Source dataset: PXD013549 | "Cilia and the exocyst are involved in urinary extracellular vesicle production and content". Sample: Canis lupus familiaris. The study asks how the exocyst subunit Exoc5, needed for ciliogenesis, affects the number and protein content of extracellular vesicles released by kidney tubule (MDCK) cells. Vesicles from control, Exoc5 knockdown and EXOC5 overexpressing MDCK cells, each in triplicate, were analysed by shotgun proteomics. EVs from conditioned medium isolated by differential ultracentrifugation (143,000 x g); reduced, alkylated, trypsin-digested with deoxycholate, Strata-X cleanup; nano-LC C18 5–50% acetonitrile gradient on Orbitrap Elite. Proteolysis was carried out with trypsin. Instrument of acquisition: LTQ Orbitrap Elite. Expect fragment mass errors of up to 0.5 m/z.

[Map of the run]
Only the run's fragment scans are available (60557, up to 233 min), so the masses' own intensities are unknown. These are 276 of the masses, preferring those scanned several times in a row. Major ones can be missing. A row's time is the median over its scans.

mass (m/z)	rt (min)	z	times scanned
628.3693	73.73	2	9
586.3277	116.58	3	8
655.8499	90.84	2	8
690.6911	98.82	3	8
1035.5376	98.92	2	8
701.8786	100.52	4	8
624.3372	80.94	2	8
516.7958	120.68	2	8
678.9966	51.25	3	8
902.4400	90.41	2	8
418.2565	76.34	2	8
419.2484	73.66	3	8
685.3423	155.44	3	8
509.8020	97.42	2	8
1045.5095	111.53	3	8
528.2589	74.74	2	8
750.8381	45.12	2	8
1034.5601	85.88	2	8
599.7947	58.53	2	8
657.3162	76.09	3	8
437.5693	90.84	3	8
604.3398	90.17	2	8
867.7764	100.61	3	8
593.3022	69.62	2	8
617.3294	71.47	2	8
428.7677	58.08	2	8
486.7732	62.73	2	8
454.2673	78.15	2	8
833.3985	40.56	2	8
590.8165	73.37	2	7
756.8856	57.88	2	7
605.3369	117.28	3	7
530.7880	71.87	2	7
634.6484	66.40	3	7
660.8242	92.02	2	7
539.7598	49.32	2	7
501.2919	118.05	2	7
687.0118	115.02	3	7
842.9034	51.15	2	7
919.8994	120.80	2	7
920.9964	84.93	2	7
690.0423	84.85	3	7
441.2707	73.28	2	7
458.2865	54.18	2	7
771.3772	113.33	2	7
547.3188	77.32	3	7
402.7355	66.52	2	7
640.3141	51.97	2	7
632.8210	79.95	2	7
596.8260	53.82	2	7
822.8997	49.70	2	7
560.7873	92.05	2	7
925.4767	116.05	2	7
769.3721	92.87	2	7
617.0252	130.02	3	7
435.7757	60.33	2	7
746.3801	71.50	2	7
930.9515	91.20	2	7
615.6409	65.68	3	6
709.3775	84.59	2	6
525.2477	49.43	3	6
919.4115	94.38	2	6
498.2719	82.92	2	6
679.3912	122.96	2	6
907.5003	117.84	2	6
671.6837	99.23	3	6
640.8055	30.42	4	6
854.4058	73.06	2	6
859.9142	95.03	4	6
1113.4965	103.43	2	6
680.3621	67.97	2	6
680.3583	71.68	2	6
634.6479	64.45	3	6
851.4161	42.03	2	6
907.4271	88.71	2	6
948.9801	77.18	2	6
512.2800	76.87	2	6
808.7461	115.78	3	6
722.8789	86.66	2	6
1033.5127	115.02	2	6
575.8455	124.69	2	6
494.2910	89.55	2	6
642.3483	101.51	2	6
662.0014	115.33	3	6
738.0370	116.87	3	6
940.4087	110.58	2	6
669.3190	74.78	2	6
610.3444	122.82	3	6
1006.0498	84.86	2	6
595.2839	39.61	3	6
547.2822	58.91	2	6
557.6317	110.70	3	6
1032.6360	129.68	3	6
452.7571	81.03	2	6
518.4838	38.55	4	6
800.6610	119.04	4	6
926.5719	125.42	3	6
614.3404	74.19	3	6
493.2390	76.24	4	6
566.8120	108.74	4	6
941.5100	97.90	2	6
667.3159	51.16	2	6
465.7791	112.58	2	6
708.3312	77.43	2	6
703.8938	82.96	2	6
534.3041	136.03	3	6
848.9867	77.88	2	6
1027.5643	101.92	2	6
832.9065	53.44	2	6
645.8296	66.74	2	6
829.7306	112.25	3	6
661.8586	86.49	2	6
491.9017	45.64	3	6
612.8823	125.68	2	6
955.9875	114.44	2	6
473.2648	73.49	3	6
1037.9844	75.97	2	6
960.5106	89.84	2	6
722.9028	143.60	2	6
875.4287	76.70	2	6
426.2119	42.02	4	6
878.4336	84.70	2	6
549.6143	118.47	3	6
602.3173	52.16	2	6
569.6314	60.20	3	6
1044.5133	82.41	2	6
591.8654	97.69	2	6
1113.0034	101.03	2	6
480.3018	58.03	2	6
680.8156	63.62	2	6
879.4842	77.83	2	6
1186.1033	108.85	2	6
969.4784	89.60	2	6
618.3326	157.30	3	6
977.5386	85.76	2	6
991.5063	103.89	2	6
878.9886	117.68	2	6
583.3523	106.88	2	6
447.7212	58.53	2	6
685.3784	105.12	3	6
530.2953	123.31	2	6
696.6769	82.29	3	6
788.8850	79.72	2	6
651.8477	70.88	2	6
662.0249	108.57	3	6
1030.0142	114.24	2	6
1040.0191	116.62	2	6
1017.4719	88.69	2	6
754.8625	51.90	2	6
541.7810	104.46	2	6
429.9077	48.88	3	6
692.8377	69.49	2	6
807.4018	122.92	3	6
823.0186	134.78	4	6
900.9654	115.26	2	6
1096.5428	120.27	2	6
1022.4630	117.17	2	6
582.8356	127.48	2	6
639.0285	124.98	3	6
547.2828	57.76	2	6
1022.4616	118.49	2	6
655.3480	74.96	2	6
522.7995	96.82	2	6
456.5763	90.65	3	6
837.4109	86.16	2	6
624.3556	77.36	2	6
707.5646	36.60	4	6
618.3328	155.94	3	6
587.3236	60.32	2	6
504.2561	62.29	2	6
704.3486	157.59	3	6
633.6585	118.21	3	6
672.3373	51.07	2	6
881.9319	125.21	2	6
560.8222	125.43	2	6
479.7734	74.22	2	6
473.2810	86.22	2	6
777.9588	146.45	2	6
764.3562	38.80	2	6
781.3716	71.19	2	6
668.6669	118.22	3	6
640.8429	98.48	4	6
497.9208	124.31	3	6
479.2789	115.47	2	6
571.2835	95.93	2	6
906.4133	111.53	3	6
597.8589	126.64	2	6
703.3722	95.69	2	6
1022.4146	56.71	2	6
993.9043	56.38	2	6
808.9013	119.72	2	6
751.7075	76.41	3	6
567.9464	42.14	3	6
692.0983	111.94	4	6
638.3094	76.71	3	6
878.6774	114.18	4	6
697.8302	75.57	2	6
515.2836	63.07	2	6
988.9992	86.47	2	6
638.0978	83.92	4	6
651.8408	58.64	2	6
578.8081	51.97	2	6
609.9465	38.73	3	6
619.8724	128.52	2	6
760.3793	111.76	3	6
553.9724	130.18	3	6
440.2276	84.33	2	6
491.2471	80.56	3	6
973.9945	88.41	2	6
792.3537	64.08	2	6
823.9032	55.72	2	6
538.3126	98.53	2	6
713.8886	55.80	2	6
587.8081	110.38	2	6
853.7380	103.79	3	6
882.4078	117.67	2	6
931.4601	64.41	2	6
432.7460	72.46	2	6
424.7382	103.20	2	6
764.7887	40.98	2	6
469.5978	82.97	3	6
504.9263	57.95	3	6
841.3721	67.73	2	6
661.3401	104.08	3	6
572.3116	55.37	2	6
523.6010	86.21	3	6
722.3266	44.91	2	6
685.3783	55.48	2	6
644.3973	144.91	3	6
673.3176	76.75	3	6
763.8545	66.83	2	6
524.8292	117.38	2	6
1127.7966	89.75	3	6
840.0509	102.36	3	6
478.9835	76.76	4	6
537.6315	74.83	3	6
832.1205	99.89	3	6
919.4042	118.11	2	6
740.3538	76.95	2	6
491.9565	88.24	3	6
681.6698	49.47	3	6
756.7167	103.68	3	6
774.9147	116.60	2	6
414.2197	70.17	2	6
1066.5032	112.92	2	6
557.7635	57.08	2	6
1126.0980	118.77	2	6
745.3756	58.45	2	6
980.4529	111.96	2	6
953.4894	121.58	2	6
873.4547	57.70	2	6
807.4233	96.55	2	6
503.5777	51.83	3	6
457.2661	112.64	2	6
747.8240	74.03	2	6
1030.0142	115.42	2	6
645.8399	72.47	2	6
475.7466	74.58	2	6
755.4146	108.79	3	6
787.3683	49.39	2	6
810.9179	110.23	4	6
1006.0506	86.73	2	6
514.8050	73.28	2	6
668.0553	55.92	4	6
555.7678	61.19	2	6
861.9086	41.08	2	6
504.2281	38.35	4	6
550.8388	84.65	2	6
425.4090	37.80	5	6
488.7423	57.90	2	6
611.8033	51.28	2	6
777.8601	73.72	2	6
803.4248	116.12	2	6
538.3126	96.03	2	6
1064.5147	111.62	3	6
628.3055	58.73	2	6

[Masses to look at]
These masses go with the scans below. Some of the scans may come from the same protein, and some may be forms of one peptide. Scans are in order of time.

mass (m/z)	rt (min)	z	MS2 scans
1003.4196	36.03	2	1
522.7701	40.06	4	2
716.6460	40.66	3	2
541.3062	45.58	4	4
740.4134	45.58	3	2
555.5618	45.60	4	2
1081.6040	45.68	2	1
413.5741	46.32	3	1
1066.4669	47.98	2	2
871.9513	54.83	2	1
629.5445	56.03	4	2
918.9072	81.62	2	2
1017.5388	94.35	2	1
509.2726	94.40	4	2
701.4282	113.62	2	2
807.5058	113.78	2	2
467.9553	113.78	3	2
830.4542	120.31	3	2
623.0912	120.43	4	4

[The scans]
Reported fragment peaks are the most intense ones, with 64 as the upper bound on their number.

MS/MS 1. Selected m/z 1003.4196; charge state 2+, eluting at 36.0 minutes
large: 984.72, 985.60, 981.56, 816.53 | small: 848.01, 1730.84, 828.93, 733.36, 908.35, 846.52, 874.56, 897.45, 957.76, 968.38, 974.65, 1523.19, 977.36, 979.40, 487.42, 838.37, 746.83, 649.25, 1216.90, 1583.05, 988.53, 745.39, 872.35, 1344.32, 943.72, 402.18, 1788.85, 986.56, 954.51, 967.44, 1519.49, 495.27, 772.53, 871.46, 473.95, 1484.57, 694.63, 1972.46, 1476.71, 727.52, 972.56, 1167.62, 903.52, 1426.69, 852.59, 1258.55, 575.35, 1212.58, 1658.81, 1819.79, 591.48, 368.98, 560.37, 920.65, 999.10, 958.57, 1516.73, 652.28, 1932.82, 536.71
Match: unassigned

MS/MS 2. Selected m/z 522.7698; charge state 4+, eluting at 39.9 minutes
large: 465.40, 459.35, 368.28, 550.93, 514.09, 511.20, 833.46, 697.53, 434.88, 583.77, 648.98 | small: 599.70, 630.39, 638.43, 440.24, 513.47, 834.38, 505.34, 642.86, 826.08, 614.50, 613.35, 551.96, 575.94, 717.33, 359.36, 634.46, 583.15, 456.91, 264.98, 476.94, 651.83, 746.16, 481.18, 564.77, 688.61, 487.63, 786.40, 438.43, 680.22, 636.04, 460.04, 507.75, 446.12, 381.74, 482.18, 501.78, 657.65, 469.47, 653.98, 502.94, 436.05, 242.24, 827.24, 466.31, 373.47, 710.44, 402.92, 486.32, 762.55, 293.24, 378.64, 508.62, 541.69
Match: YEKEVHHDIREDVPPPK
Chance of being right: 0.95
Other possibilities: none
From: CXADR Ig-like cell adhesion molecule (CXADR, A0A8C0MME1)
Ions assigned:
293.24	b2
438.43	y4
469.47	y8^2
514.09	y13^3
550.93	b13^3 or y14-H2O^3
651.83	y11^2
786.40	b6

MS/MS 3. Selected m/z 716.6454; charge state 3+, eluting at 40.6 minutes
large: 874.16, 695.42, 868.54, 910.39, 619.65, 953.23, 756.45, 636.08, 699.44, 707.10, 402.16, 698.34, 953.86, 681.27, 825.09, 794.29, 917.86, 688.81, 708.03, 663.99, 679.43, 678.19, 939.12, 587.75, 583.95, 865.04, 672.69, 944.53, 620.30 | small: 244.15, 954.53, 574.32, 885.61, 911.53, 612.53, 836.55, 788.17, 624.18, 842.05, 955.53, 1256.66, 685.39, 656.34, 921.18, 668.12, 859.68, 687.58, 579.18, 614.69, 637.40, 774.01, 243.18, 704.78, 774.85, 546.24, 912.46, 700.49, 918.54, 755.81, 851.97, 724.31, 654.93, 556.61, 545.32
Match: LEAVSHASDM[+15.9949]HC[+57.0215]GYGDSAPK
Chance of being right: 0.99
Other possibilities: none
From: Adenylyl cyclase-associated protein (CAP1, A0A8C0YXX5)
Ions assigned:
243.18	b2
244.15	y2
402.16	y4
546.24	y10^2
574.32	y6
619.65	y11^2
636.08	y18^3
637.40	b6
668.12	b19^3 or y12-H2O^2
678.19	b12^2
756.45	y14^2
788.17	b14^2
794.29	y8
825.09	y15^2
865.04	b16-H2O^2
868.54	y16^2
874.16	b16^2
910.39	b9
911.53	b9 M+1
917.86	y17^2 or b17^2
953.86	y18^2
954.53	y9

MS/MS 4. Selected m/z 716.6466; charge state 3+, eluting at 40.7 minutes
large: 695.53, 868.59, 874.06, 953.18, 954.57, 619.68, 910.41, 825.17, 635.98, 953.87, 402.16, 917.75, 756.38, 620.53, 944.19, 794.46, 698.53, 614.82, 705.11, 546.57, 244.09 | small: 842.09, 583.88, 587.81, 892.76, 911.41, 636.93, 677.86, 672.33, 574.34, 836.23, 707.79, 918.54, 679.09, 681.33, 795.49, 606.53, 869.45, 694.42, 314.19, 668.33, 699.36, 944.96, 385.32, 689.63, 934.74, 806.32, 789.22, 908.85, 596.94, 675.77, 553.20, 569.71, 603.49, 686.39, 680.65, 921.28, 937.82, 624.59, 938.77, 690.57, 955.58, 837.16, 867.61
The same precursor as scan 3 and at about the same time. Shared peaks include scan 3's y8, y9, y10^2, y11^2, y14^2, y15^2, y16^2 and y18^2.
Match: LEAVSHASDM[+15.9949]HC[+57.0215]GYGDSAPK
Chance of being right: 0.98
Other possibilities: none
From: Adenylyl cyclase-associated protein (CAP1, A0A8C0YXX5)
Ions assigned:
244.09	y2
314.19	b3
402.16	y4
546.57	y10^2
574.34	y6
619.68	y11^2
635.98	y18^3 or b18^3
756.38	y14^2
794.46	y8
825.17	y15^2
868.59	y16^2
874.06	b16^2
910.41	b9
911.41	b9 M+1
917.75	y17^2 or b17^2
953.87	y18^2
954.57	y9
955.58	y9 M+1

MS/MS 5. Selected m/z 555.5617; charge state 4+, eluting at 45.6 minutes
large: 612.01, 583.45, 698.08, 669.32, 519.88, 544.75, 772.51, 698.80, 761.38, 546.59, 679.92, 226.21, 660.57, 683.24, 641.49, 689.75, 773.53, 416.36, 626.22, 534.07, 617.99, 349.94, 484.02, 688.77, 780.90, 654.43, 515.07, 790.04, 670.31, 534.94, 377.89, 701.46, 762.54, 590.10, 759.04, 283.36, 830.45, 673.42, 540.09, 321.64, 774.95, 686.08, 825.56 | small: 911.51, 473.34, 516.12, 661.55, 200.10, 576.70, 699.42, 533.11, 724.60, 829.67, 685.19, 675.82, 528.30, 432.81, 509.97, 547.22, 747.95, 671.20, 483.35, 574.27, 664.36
Match: SGPKPFSAPK[+57.0215]PGVSPSPKPTAK
Chance of being right: 0.20
Other possibilities: SGPKPFSAPKPGVSPSPK[+57.0215]PTAK, 0.15
From: Adenylyl cyclase-associated protein (CAP1, A0A8C0YXX5), if the peptide is right
Ions assigned, assuming the first:
416.36	y4
576.70	b11^2
583.45	y12^2
641.49	y6
698.08	b14^2
701.46	b7
724.60	y14^2
772.51	b8
790.04	b16^2
825.56	y8
829.67	b17-H2O^2

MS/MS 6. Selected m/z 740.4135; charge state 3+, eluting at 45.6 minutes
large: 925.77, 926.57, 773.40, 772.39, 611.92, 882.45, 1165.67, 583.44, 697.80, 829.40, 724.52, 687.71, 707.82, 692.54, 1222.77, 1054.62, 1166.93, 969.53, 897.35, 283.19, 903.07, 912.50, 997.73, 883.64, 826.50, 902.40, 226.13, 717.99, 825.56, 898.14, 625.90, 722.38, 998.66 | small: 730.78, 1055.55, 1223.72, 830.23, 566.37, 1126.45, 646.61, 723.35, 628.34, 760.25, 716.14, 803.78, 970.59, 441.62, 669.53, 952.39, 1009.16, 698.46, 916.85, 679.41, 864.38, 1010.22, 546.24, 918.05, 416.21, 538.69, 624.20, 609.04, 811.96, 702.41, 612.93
Match: SGPKPFSAPKPGVSPSPK[+57.0215]PTAK
Chance of being right: 0.40
Other possibilities: none
From: Adenylyl cyclase-associated protein (CAP1, A0A8C0YXX5), if the peptide is right
Ions assigned:
416.21	y4
611.92	y12^2
625.90	b13^2
669.53	b14^2
692.54	y20^3
698.46	y6
717.99	b15^2
724.52	y14^2
760.25	y15^2
772.39	b8
803.78	y16^2
882.45	y8
883.64	y8 M+1
902.40	b18^2
925.77	y18^2
969.53	y9
970.59	y9 M+1
997.73	b10
998.66	b10 M+1
1222.77	y12
1223.72	y12 M+1

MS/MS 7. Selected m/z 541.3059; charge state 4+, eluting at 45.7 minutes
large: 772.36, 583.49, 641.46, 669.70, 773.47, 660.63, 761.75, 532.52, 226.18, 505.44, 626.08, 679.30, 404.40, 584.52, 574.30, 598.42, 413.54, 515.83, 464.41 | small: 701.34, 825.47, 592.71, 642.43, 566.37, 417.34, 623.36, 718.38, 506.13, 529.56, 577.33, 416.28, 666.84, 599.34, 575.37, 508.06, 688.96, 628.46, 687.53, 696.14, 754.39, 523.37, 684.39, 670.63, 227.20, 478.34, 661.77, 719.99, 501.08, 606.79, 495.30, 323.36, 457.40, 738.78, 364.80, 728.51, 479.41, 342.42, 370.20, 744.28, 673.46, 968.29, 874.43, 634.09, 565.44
Match: SGPKPFSAPKPGVSPSPKPTAK
Chance of being right: 0.99
Other possibilities: none
From: Adenylyl cyclase-associated protein (CAP1, A0A8C0YXX5)
Ions assigned:
370.20	b4
416.28	y4
583.49	y12^2
623.36	y6-H2O
626.08	b13^2
641.46	y6
642.43	y6 M+1
660.63	b14-H2O^2
669.70	b14^2
696.14	y14^2
701.34	b7
728.51	y7
754.39	b8-H2O
761.75	b16^2
772.36	b8
773.47	b8 M+1
825.47	y8

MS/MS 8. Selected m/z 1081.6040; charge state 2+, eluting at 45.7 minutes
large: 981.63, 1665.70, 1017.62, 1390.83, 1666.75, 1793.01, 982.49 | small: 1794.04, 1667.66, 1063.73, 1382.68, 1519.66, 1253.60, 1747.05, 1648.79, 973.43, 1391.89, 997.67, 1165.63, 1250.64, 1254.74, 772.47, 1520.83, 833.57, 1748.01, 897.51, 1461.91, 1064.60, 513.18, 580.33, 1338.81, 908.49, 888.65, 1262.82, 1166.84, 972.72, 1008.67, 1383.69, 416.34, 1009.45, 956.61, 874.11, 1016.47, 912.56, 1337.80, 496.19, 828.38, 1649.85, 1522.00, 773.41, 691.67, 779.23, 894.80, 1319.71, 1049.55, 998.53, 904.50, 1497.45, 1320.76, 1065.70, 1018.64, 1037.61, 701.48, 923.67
The same neutral mass as scan 7, in a different charge state and at about the same time. The peaks in common include scan 7's b7, b8 and y4.
Match: SGPKPFSAPKPGVSPSPKPTAK
Chance of being right: 0.99
Other possibilities: none
From: Adenylyl cyclase-associated protein (CAP1, A0A8C0YXX5)
Ions assigned:
416.34	y4
701.48	b7
772.47	b8
773.41	b8 M+1
912.56	y9
997.67	b10
998.53	b10 M+1
1165.63	y12
1250.64	b13
1319.71	b14-H2O
1337.80	b14
1390.83	y14
1391.89	y14 M+1
1461.91	y15
1747.05	b18
1748.01	b18 M+1
1793.01	y18
1794.04	y18 M+1

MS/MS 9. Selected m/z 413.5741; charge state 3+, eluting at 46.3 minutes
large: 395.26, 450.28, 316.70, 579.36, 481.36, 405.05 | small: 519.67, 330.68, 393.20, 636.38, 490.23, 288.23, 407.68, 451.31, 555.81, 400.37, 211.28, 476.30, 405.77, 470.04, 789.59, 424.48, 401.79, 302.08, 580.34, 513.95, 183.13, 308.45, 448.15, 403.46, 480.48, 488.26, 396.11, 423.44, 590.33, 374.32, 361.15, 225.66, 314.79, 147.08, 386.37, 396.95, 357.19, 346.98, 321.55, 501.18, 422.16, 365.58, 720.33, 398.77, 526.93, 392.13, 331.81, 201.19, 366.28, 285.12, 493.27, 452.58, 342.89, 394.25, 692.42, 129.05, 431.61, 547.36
Match: [+57.0215]-RVHPISTMIK
Chance of being right: 0.60
Other possibilities: RVH[+57.0215]PISTMIK, 0.15
From: L-lactate dehydrogenase (LDHA, A0A8C0PCN9), if the peptide is right
Ions assigned, assuming the first:
147.08	y1
330.68	b5^2
346.98	y6^2
395.26	y7^2
407.68	parent-H2O^3
450.28	b3
451.31	b3 M+1
481.36	b8-H2O^2
490.23	b8^2
547.36	b4
579.36	y5
580.34	y5 M+1
692.42	y6
789.59	y7

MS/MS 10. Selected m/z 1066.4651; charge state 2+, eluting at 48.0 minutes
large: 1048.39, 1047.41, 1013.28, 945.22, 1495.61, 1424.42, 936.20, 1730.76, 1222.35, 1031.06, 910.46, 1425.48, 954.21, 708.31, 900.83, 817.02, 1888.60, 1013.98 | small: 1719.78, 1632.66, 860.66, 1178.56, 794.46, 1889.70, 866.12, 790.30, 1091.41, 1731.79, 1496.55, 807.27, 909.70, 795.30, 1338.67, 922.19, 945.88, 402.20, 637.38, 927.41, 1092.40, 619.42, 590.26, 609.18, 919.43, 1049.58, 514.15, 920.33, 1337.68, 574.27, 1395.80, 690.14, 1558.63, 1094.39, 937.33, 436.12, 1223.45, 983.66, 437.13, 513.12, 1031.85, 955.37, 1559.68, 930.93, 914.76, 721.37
Compared with scan 3, this peptide measures about 16.00 Da lighter. Shared peaks include scan 3's b6, b9, y4, y6, y8 and y9. Moved by the same mass, divided by the ion's charge: that scan's b16^2 to 866.12, y15^2 to 817.02, y16^2 to 860.66.
Match: LEAVSHASDMHC[+57.0215]GYGDSAPK
Chance of being right: 0.99
Other possibilities: none
From: Adenylyl cyclase-associated protein (CAP1, A0A8C0YXX5)
Ions assigned:
402.20	y4
574.27	y6
619.42	b6-H2O
637.38	b6
708.31	b7
794.46	y8
817.02	y15^2
860.66	y16^2
866.12	b16^2
910.46	b9
945.22	y18^2 or b18^2
954.21	y9
955.37	y9 M+1
1091.41	y10
1092.40	y10 M+1
1178.56	b11
1222.35	y11
1223.45	y11 M+1
1337.68	y12
1338.67	b12
1395.80	b13
1424.42	y13
1425.48	y13 M+1
1495.61	y14
1496.55	y14 M+1
1558.63	b14
1559.68	b14 M+1
1632.66	y15
1719.78	y16
1730.76	b16
1731.79	b16 M+1
1888.60	b18

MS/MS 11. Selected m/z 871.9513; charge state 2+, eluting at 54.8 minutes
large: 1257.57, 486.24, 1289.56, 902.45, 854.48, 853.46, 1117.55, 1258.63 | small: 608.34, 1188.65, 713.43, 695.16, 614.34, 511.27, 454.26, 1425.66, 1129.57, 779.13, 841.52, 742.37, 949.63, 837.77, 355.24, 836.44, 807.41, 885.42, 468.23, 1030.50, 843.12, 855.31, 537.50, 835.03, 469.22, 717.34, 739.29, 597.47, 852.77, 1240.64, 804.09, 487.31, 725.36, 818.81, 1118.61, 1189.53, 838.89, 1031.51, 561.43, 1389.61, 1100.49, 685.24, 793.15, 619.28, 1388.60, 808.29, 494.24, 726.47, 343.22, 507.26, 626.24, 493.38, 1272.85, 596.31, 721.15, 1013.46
Match: [+57.0215]-ALLVTASQC[+57.0215]QQPAGNK
Chance of being right: 0.70
Other possibilities: none
From: Adenylyl cyclase-associated protein (CAP1, A0A8C0YXX5), if the peptide is right
Ions assigned:
355.24	b3
454.26	b4
468.23	y5-H2O
486.24	y5
487.31	y5 M+1
596.31	y6-H2O
608.34	b6-H2O
614.34	y6
695.16	y13^2
713.43	b7
725.36	y7-NH3
742.37	y7
841.52	b8
885.42	y8-NH3
902.45	y8
1013.46	y9-NH3
1030.50	y9
1031.51	y9 M+1
1100.49	y10-NH3
1117.55	y10
1118.61	y10 M+1
1129.57	b10
1188.65	y11
1189.53	y11 M+1
1240.64	b11-NH3
1257.57	b11
1258.63	b11 M+1
1289.56	y12
1388.60	y13
1389.61	y13 M+1
1425.66	b13

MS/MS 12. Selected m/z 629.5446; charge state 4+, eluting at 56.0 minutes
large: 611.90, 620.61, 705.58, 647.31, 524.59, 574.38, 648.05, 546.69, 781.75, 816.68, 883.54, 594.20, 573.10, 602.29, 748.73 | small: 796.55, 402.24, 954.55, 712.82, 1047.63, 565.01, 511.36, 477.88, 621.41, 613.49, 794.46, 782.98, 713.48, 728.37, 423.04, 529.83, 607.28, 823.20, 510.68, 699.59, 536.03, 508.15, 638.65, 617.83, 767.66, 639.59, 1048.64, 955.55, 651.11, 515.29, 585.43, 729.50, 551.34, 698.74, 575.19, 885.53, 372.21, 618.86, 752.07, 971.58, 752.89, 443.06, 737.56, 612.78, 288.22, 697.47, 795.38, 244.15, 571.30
Compared with scan 10, this peptide measures about 383.23 Da heavier. Shared peaks include scan 10's y4, y6, y8 and y9.
Match: AVGRLEAVSHASDMHC[+57.0215]GYGDSAPK
Chance of being right: 0.99
Other possibilities: none
From: Adenylyl cyclase-associated protein (CAP1, A0A8C0YXX5)
Ions assigned:
244.15	y2
402.24	y4
477.88	y9^2
574.38	y6
575.19	y6 M+1
611.90	y11^2
647.31	b13^2
697.47	b7
705.58	b20^3
712.82	y13^2 or b14^2
737.56	y7
781.75	b15^2
794.46	y8
795.38	y8 M+1
796.55	b8
883.54	b9
954.55	y9
955.55	y9 M+1
971.58	b18^2

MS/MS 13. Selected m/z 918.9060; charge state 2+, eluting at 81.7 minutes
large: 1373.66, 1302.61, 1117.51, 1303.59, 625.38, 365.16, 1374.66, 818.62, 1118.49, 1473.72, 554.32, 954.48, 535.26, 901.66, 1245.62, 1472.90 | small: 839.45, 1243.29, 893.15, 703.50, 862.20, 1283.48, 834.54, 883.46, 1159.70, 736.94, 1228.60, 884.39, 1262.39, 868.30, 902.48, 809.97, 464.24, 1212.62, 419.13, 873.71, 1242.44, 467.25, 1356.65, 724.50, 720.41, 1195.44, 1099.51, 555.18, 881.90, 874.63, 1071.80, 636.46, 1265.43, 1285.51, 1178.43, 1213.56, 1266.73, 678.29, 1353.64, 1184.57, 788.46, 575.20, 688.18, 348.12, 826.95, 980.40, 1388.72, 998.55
Match: NSYVAGQYDDVASYER
Chance of being right: 0.99
Other possibilities: none
From: Glucose-6-phosphate 1-dehydrogenase (G6PD, A0A8I3Q7C5)
Ions assigned:
348.12	b3-NH3
365.16	b3
464.24	b4
467.25	y3
535.26	b5
554.32	y4
555.18	y4 M+1
575.20	b6-NH3
625.38	y5
678.29	y12-H2O^2
703.50	b7-NH3
720.41	b7
724.50	y6
736.94	y13^2
818.62	y14^2
839.45	y7
862.20	y15^2
883.46	b8
954.48	y8
980.40	b9-H2O
998.55	b9
1099.51	y9-H2O
1117.51	y9
1118.49	y9 M+1
1184.57	a11
1212.62	b11
1213.56	b11 M+1
1228.60	y10-NH3
1245.62	y10
1266.73	b12-NH3
1283.48	b12
1302.61	y11
1303.59	y11 M+1
1353.64	b13-NH3
1356.65	y12-NH3
1373.66	y12
1374.66	y12 M+1

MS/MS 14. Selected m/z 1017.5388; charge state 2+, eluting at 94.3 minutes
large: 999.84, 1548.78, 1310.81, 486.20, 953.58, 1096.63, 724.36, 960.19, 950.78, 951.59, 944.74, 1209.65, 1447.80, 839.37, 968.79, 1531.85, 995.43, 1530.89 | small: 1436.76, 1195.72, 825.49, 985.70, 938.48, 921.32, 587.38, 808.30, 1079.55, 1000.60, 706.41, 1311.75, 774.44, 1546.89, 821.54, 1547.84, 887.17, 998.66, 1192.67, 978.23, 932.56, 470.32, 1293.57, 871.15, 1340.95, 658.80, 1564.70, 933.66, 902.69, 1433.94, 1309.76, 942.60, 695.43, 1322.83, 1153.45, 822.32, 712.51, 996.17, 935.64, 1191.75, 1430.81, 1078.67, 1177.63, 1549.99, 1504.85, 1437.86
Match: DQLIQNLLKEDHTPQNK
Chance of being right: 0.99
Other possibilities: none
From: L-lactate dehydrogenase (LDHA, A0A8C0PCN9)
Ions assigned:
470.32	b4
486.20	y4
587.38	y5
695.43	b6-NH3
706.41	y6-H2O
712.51	b6
724.36	y6
825.49	b7
839.37	y7
938.48	b8
960.19	y16^2
1078.67	y9-H2O
1079.55	y9-NH3
1096.63	y9
1177.63	b10-H2O
1191.75	y10-H2O
1192.67	y10-NH3
1195.72	b10
1209.65	y10
1310.81	b11
1311.75	b11 M+1
1322.83	y11
1430.81	b12-NH3
1436.76	y12
1437.86	y12 M+1
1447.80	b12
1530.89	b13-H2O
1531.85	b13-NH3
1548.78	b13
1564.70	y13

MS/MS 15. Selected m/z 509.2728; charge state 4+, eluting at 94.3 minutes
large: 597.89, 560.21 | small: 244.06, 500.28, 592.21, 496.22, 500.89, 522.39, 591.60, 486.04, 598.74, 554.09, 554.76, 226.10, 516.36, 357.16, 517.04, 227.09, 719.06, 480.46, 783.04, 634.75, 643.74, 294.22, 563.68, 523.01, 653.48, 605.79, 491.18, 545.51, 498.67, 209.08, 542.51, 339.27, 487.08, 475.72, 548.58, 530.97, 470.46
Match: DQLIQNLLKEDHTPQNK
Chance of being right: 0.99
Other possibilities: none
From: L-lactate dehydrogenase (LDHA, A0A8C0PCN9)
Ions assigned:
226.10	b2-H2O
244.06	b2
357.16	b3
522.39	y13^3
560.21	y14^3
592.21	b15^3 or y15-NH3^3
597.89	y15^3
719.06	y12^2
783.04	y13^2

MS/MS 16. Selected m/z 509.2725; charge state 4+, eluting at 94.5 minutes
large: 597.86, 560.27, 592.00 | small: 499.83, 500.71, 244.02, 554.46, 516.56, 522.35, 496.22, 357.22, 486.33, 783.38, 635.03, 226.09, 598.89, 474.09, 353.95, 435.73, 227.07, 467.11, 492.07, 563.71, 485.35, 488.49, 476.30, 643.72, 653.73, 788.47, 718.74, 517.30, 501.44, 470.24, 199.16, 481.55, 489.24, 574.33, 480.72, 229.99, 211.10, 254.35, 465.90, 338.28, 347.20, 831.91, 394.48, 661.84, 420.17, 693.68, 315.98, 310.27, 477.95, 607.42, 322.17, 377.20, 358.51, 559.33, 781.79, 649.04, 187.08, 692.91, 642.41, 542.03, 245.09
The same precursor as scan 15 and at about the same time. Shared peaks include scan 15's b3, y13^3, y14^3 and y15^3.
Match: DQLIQNLLKEDHTPQNK
Chance of being right: 0.98
Other possibilities: none
From: L-lactate dehydrogenase (LDHA, A0A8C0PCN9)
Ions assigned:
226.09	b2-H2O
357.22	b3
486.33	y4
522.35	y13^3
560.27	y14^3
592.00	b15^3 or y15-H2O^3
597.86	y15^3

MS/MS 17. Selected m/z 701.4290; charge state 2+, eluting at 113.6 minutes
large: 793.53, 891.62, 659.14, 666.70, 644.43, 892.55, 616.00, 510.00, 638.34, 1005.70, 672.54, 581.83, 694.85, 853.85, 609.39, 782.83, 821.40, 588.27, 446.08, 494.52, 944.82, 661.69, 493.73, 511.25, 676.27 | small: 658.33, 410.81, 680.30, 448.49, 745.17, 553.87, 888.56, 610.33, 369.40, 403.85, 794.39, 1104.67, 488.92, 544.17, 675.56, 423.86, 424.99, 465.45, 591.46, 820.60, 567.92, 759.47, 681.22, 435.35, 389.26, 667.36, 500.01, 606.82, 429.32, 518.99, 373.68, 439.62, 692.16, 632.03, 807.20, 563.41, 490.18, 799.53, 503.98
Match: PSLVLVPLHTTPK
Chance of being right: 0.60
Other possibilities: none
From: Deoxyribonuclease (DNASE1L1, A0A8C0NLQ1), if the peptide is right
Ions assigned:
446.08	y4
591.46	b6-H2O
609.39	b6
610.33	b6 M+1
793.53	y7
794.39	y7 M+1
892.55	y8
1005.70	y9
1104.67	y10

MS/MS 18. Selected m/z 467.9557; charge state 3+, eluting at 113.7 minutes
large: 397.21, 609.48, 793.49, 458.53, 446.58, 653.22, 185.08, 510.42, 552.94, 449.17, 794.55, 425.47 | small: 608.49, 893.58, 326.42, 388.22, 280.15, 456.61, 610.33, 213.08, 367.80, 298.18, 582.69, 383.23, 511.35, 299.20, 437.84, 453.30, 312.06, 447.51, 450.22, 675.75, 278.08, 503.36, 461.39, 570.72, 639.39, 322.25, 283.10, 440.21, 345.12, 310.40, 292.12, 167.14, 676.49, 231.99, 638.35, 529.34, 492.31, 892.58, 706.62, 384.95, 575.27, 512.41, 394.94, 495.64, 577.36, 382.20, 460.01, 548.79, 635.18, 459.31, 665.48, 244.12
Match: PSLVLVPLHTTPK
Chance of being right: 0.99
Other possibilities: none
From: Deoxyribonuclease (DNASE1L1, A0A8C0NLQ1)
Ions assigned:
167.14	b2-H2O
185.08	b2
244.12	y2
280.15	b3-H2O
298.18	b3
345.12	y3
397.21	b4 or y7^2
446.58	y8^2 or y4
492.31	b5-H2O
503.36	y9^2
510.42	b5
511.35	b5 M+1
529.34	b10^2
552.94	y10^2
609.48	y11^2 or b6
653.22	y12^2
706.62	b7
793.49	y7
794.55	y7 M+1
892.58	y8

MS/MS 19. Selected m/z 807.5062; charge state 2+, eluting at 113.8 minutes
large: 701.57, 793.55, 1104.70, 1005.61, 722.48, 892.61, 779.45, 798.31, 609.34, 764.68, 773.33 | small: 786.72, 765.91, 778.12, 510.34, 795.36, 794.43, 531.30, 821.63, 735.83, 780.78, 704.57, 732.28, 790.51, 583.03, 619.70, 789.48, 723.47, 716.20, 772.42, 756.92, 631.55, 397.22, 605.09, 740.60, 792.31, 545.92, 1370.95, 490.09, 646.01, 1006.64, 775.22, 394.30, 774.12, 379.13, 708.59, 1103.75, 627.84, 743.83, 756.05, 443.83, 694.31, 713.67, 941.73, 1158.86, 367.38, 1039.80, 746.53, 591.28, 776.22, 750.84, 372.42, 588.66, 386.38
Against scan 18, this peptide measures about 212.15 Da heavier. Recurring here: that scan's y7 and y8. Moved by the same mass: that scan's b2 to 397.22 (b4 here), b3 to 510.34 (b5 here), b5 to 722.48 (b7 here).
Match: VLPSLVLVPLHTTPK
Chance of being right: 0.99
Other possibilities: none
From: Deoxyribonuclease (DNASE1L1, A0A8C0NLQ1)
Ions assigned:
379.13	b4-H2O
397.22	b4
510.34	b5
591.28	b6-H2O
609.34	b6
701.57	y13^2
704.57	b7-H2O
722.48	b7
723.47	b7 M+1
793.55	y7
794.43	y7 M+1
798.31	parent-H2O^2
821.63	b8
892.61	y8
1005.61	y9
1006.64	y9 M+1
1104.70	y10
1370.95	b13

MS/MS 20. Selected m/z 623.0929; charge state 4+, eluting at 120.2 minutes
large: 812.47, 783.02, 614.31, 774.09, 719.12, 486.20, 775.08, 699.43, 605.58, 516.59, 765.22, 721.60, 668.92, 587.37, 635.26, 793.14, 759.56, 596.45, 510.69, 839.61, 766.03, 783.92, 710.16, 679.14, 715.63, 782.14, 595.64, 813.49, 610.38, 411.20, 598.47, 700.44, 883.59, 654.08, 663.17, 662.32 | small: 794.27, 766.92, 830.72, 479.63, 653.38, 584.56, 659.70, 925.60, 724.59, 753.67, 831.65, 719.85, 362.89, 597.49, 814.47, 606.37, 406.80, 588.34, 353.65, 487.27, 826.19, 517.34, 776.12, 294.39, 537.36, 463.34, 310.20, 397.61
Against scan 14, the neutral mass is about 455.28 Da heavier. Shared peaks include scan 14's y4 and y5. Moved by the same mass: that scan's b4 to 925.60 (b8 here).
Match: [+42.0106]-ATLKDQLIQNLLKEDHTPQNK
Chance of being right: 0.99
Other possibilities: none
From: L-lactate dehydrogenase (LDHA, A0A8C0PCN9)
Ions assigned:
294.39	y5^2
310.20	b3-H2O
362.89	y6^2
406.80	b7^2
463.34	b8^2
486.20	y4
487.27	y4 M+1
584.56	b10^2
587.37	y5
588.34	y5 M+1
605.58	y10^2
635.26	b16^3
668.92	b17^3
699.43	b6
700.44	b6 M+1
719.12	y12^2
721.60	y18^3
783.02	y13^2
793.14	y20^3
812.47	b7
813.49	b7 M+1
826.19	b14^2
839.61	y14^2
883.59	b15^2
925.60	b8

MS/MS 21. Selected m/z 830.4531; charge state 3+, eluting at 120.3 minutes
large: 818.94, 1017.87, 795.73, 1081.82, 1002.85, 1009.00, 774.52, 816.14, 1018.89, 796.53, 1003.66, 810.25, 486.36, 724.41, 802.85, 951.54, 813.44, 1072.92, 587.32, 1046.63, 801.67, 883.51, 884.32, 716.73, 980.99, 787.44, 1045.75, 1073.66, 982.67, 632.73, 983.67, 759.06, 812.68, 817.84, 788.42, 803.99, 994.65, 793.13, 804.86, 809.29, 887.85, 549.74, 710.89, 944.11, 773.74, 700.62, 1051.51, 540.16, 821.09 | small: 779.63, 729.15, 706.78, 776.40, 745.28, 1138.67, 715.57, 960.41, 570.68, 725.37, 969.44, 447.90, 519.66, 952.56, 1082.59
The same neutral mass as scan 20, at another charge and at about the same time. The peaks in common include scan 20's b15^2, y4, y5 and y20^3.
Match: [+42.0106]-ATLKDQLIQNLLKEDHTPQNK
Chance of being right: 0.90
Other possibilities: none
From: L-lactate dehydrogenase (LDHA, A0A8C0PCN9)
Ions assigned:
486.36	y4
587.32	y5
724.41	y6
725.37	y6 M+1
793.13	y20^3
883.51	b15^2
960.41	y16^2
1002.85	b17^2
1017.87	y17^2
1051.51	b18^2
1081.82	y18^2

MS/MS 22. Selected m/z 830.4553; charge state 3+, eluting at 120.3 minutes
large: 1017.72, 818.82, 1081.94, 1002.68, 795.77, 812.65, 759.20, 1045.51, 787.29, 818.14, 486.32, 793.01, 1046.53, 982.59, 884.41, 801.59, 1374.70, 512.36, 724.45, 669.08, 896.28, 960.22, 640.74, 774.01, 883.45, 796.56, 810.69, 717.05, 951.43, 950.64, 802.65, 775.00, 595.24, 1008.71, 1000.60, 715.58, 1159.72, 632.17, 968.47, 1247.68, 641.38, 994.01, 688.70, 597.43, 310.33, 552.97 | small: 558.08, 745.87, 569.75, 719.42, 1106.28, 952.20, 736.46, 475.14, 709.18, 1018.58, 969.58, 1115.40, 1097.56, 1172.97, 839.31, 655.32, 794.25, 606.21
Same neutral mass as scan 20, in a different charge state and at about the same time. Shared peaks include that scan's b7, b15^2, b17^3, y4 and y20^3.
Match: [+42.0106]-ATLKDQLIQNLLKEDHTPQNK
Chance of being right: 0.99
Other possibilities: none
From: L-lactate dehydrogenase (LDHA, A0A8C0PCN9)
Ions assigned:
310.33	b3-H2O
486.32	y4
632.17	b11-H2O^2
640.74	y16^3 or b11^2
669.08	b17^3
688.70	b12-H2O^2
724.45	y6
759.20	y19^3
793.01	y20^3
812.65	b7
839.31	y7
883.45	b15^2
896.28	y15^2
960.22	y16^2
968.47	y8
1002.68	b17^2
1008.71	y17-H2O^2
1017.72	y17^2
1081.94	y18^2
1106.28	b19-H2O^2
1115.40	b19^2

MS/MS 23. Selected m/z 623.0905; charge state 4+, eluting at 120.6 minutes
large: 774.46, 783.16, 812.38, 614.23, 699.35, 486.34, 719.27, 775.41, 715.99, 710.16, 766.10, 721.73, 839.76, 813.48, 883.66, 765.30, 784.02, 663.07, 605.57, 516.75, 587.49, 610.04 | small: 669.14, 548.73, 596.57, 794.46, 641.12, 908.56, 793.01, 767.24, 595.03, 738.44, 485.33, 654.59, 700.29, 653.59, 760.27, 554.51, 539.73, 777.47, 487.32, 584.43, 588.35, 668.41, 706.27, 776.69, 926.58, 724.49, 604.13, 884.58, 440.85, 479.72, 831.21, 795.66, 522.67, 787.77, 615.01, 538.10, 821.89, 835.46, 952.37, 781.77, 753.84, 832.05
Same neutral mass as scan 21, at another charge and at about the same time. The peaks in common include that scan's b15^2, y4, y5 and y6.
Match: [+42.0106]-ATLKDQLIQNLLKEDHTPQNK
Chance of being right: 0.98
Other possibilities: none
From: L-lactate dehydrogenase (LDHA, A0A8C0PCN9)
Ions assigned:
486.34	y4
487.32	y4 M+1
584.43	b10^2
587.49	y5
588.35	y5 M+1
605.57	y10^2
641.12	b11^2
699.35	b6
700.29	b6 M+1
719.27	y12^2
724.49	y6
783.16	y13^2
794.46	b7-H2O
795.66	b7-H2O M+1
812.38	b7
813.48	b7 M+1
839.76	y14^2
883.66	b15^2
952.37	b16^2

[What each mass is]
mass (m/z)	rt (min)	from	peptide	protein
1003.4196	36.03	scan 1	not assigned	-
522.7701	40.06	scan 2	YEKEVHHDIREDVPPPK	CXADR
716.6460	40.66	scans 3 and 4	LEAVSHASDM[+15.9949]HC[+57.0215]GYGDSAPK	CAP1
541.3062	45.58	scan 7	SGPKPFSAPKPGVSPSPKPTAK	CAP1
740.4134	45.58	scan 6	SGPKPFSAPKPGVSPSPK[+57.0215]PTAK (only a guess)	CAP1, if the peptide is right
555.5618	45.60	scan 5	SGPKPFSAPK[+57.0215]PGVSPSPKPTAK (only a guess)	CAP1, if the peptide is right
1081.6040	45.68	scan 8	SGPKPFSAPKPGVSPSPKPTAK	CAP1
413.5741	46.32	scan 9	[+57.0215]-RVHPISTMIK (uncertain)	LDHA, if the peptide is right
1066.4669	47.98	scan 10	LEAVSHASDMHC[+57.0215]GYGDSAPK	CAP1
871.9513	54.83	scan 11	[+57.0215]-ALLVTASQC[+57.0215]QQPAGNK (uncertain)	CAP1, if the peptide is right
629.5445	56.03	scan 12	AVGRLEAVSHASDMHC[+57.0215]GYGDSAPK	CAP1
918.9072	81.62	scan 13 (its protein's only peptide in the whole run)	NSYVAGQYDDVASYER	G6PD (rests on one peptide)
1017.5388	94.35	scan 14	DQLIQNLLKEDHTPQNK	LDHA
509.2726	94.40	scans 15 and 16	DQLIQNLLKEDHTPQNK	LDHA
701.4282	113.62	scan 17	PSLVLVPLHTTPK (uncertain)	DNASE1L1, if the peptide is right
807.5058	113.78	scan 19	VLPSLVLVPLHTTPK	DNASE1L1
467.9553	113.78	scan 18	PSLVLVPLHTTPK	DNASE1L1
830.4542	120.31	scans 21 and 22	[+42.0106]-ATLKDQLIQNLLKEDHTPQNK	LDHA
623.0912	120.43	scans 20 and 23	[+42.0106]-ATLKDQLIQNLLKEDHTPQNK	LDHA

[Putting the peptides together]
- Scans 3, 4, 7, 8, 10 and 12: 3 peptides of Adenylyl cyclase-associated protein (CAP1, A0A8C0YXX5). These scans cover residues 14-37 and 295-316 of its 475 residues. Scans 5, 6 and 11 may belong here too.
- Scans 14, 15, 16, 20, 21, 22 and 23: 2 peptides of L-lactate dehydrogenase (LDHA, A0A8C0PCN9). These scans cover residues 61-81 of its 391 residues. Scan 9 may belong here too.
- Scans 18 and 19: 2 peptides of Deoxyribonuclease (DNASE1L1, A0A8C0NLQ1). These scans cover residues 137-151 of its 295 residues. Scan 17 may belong here too.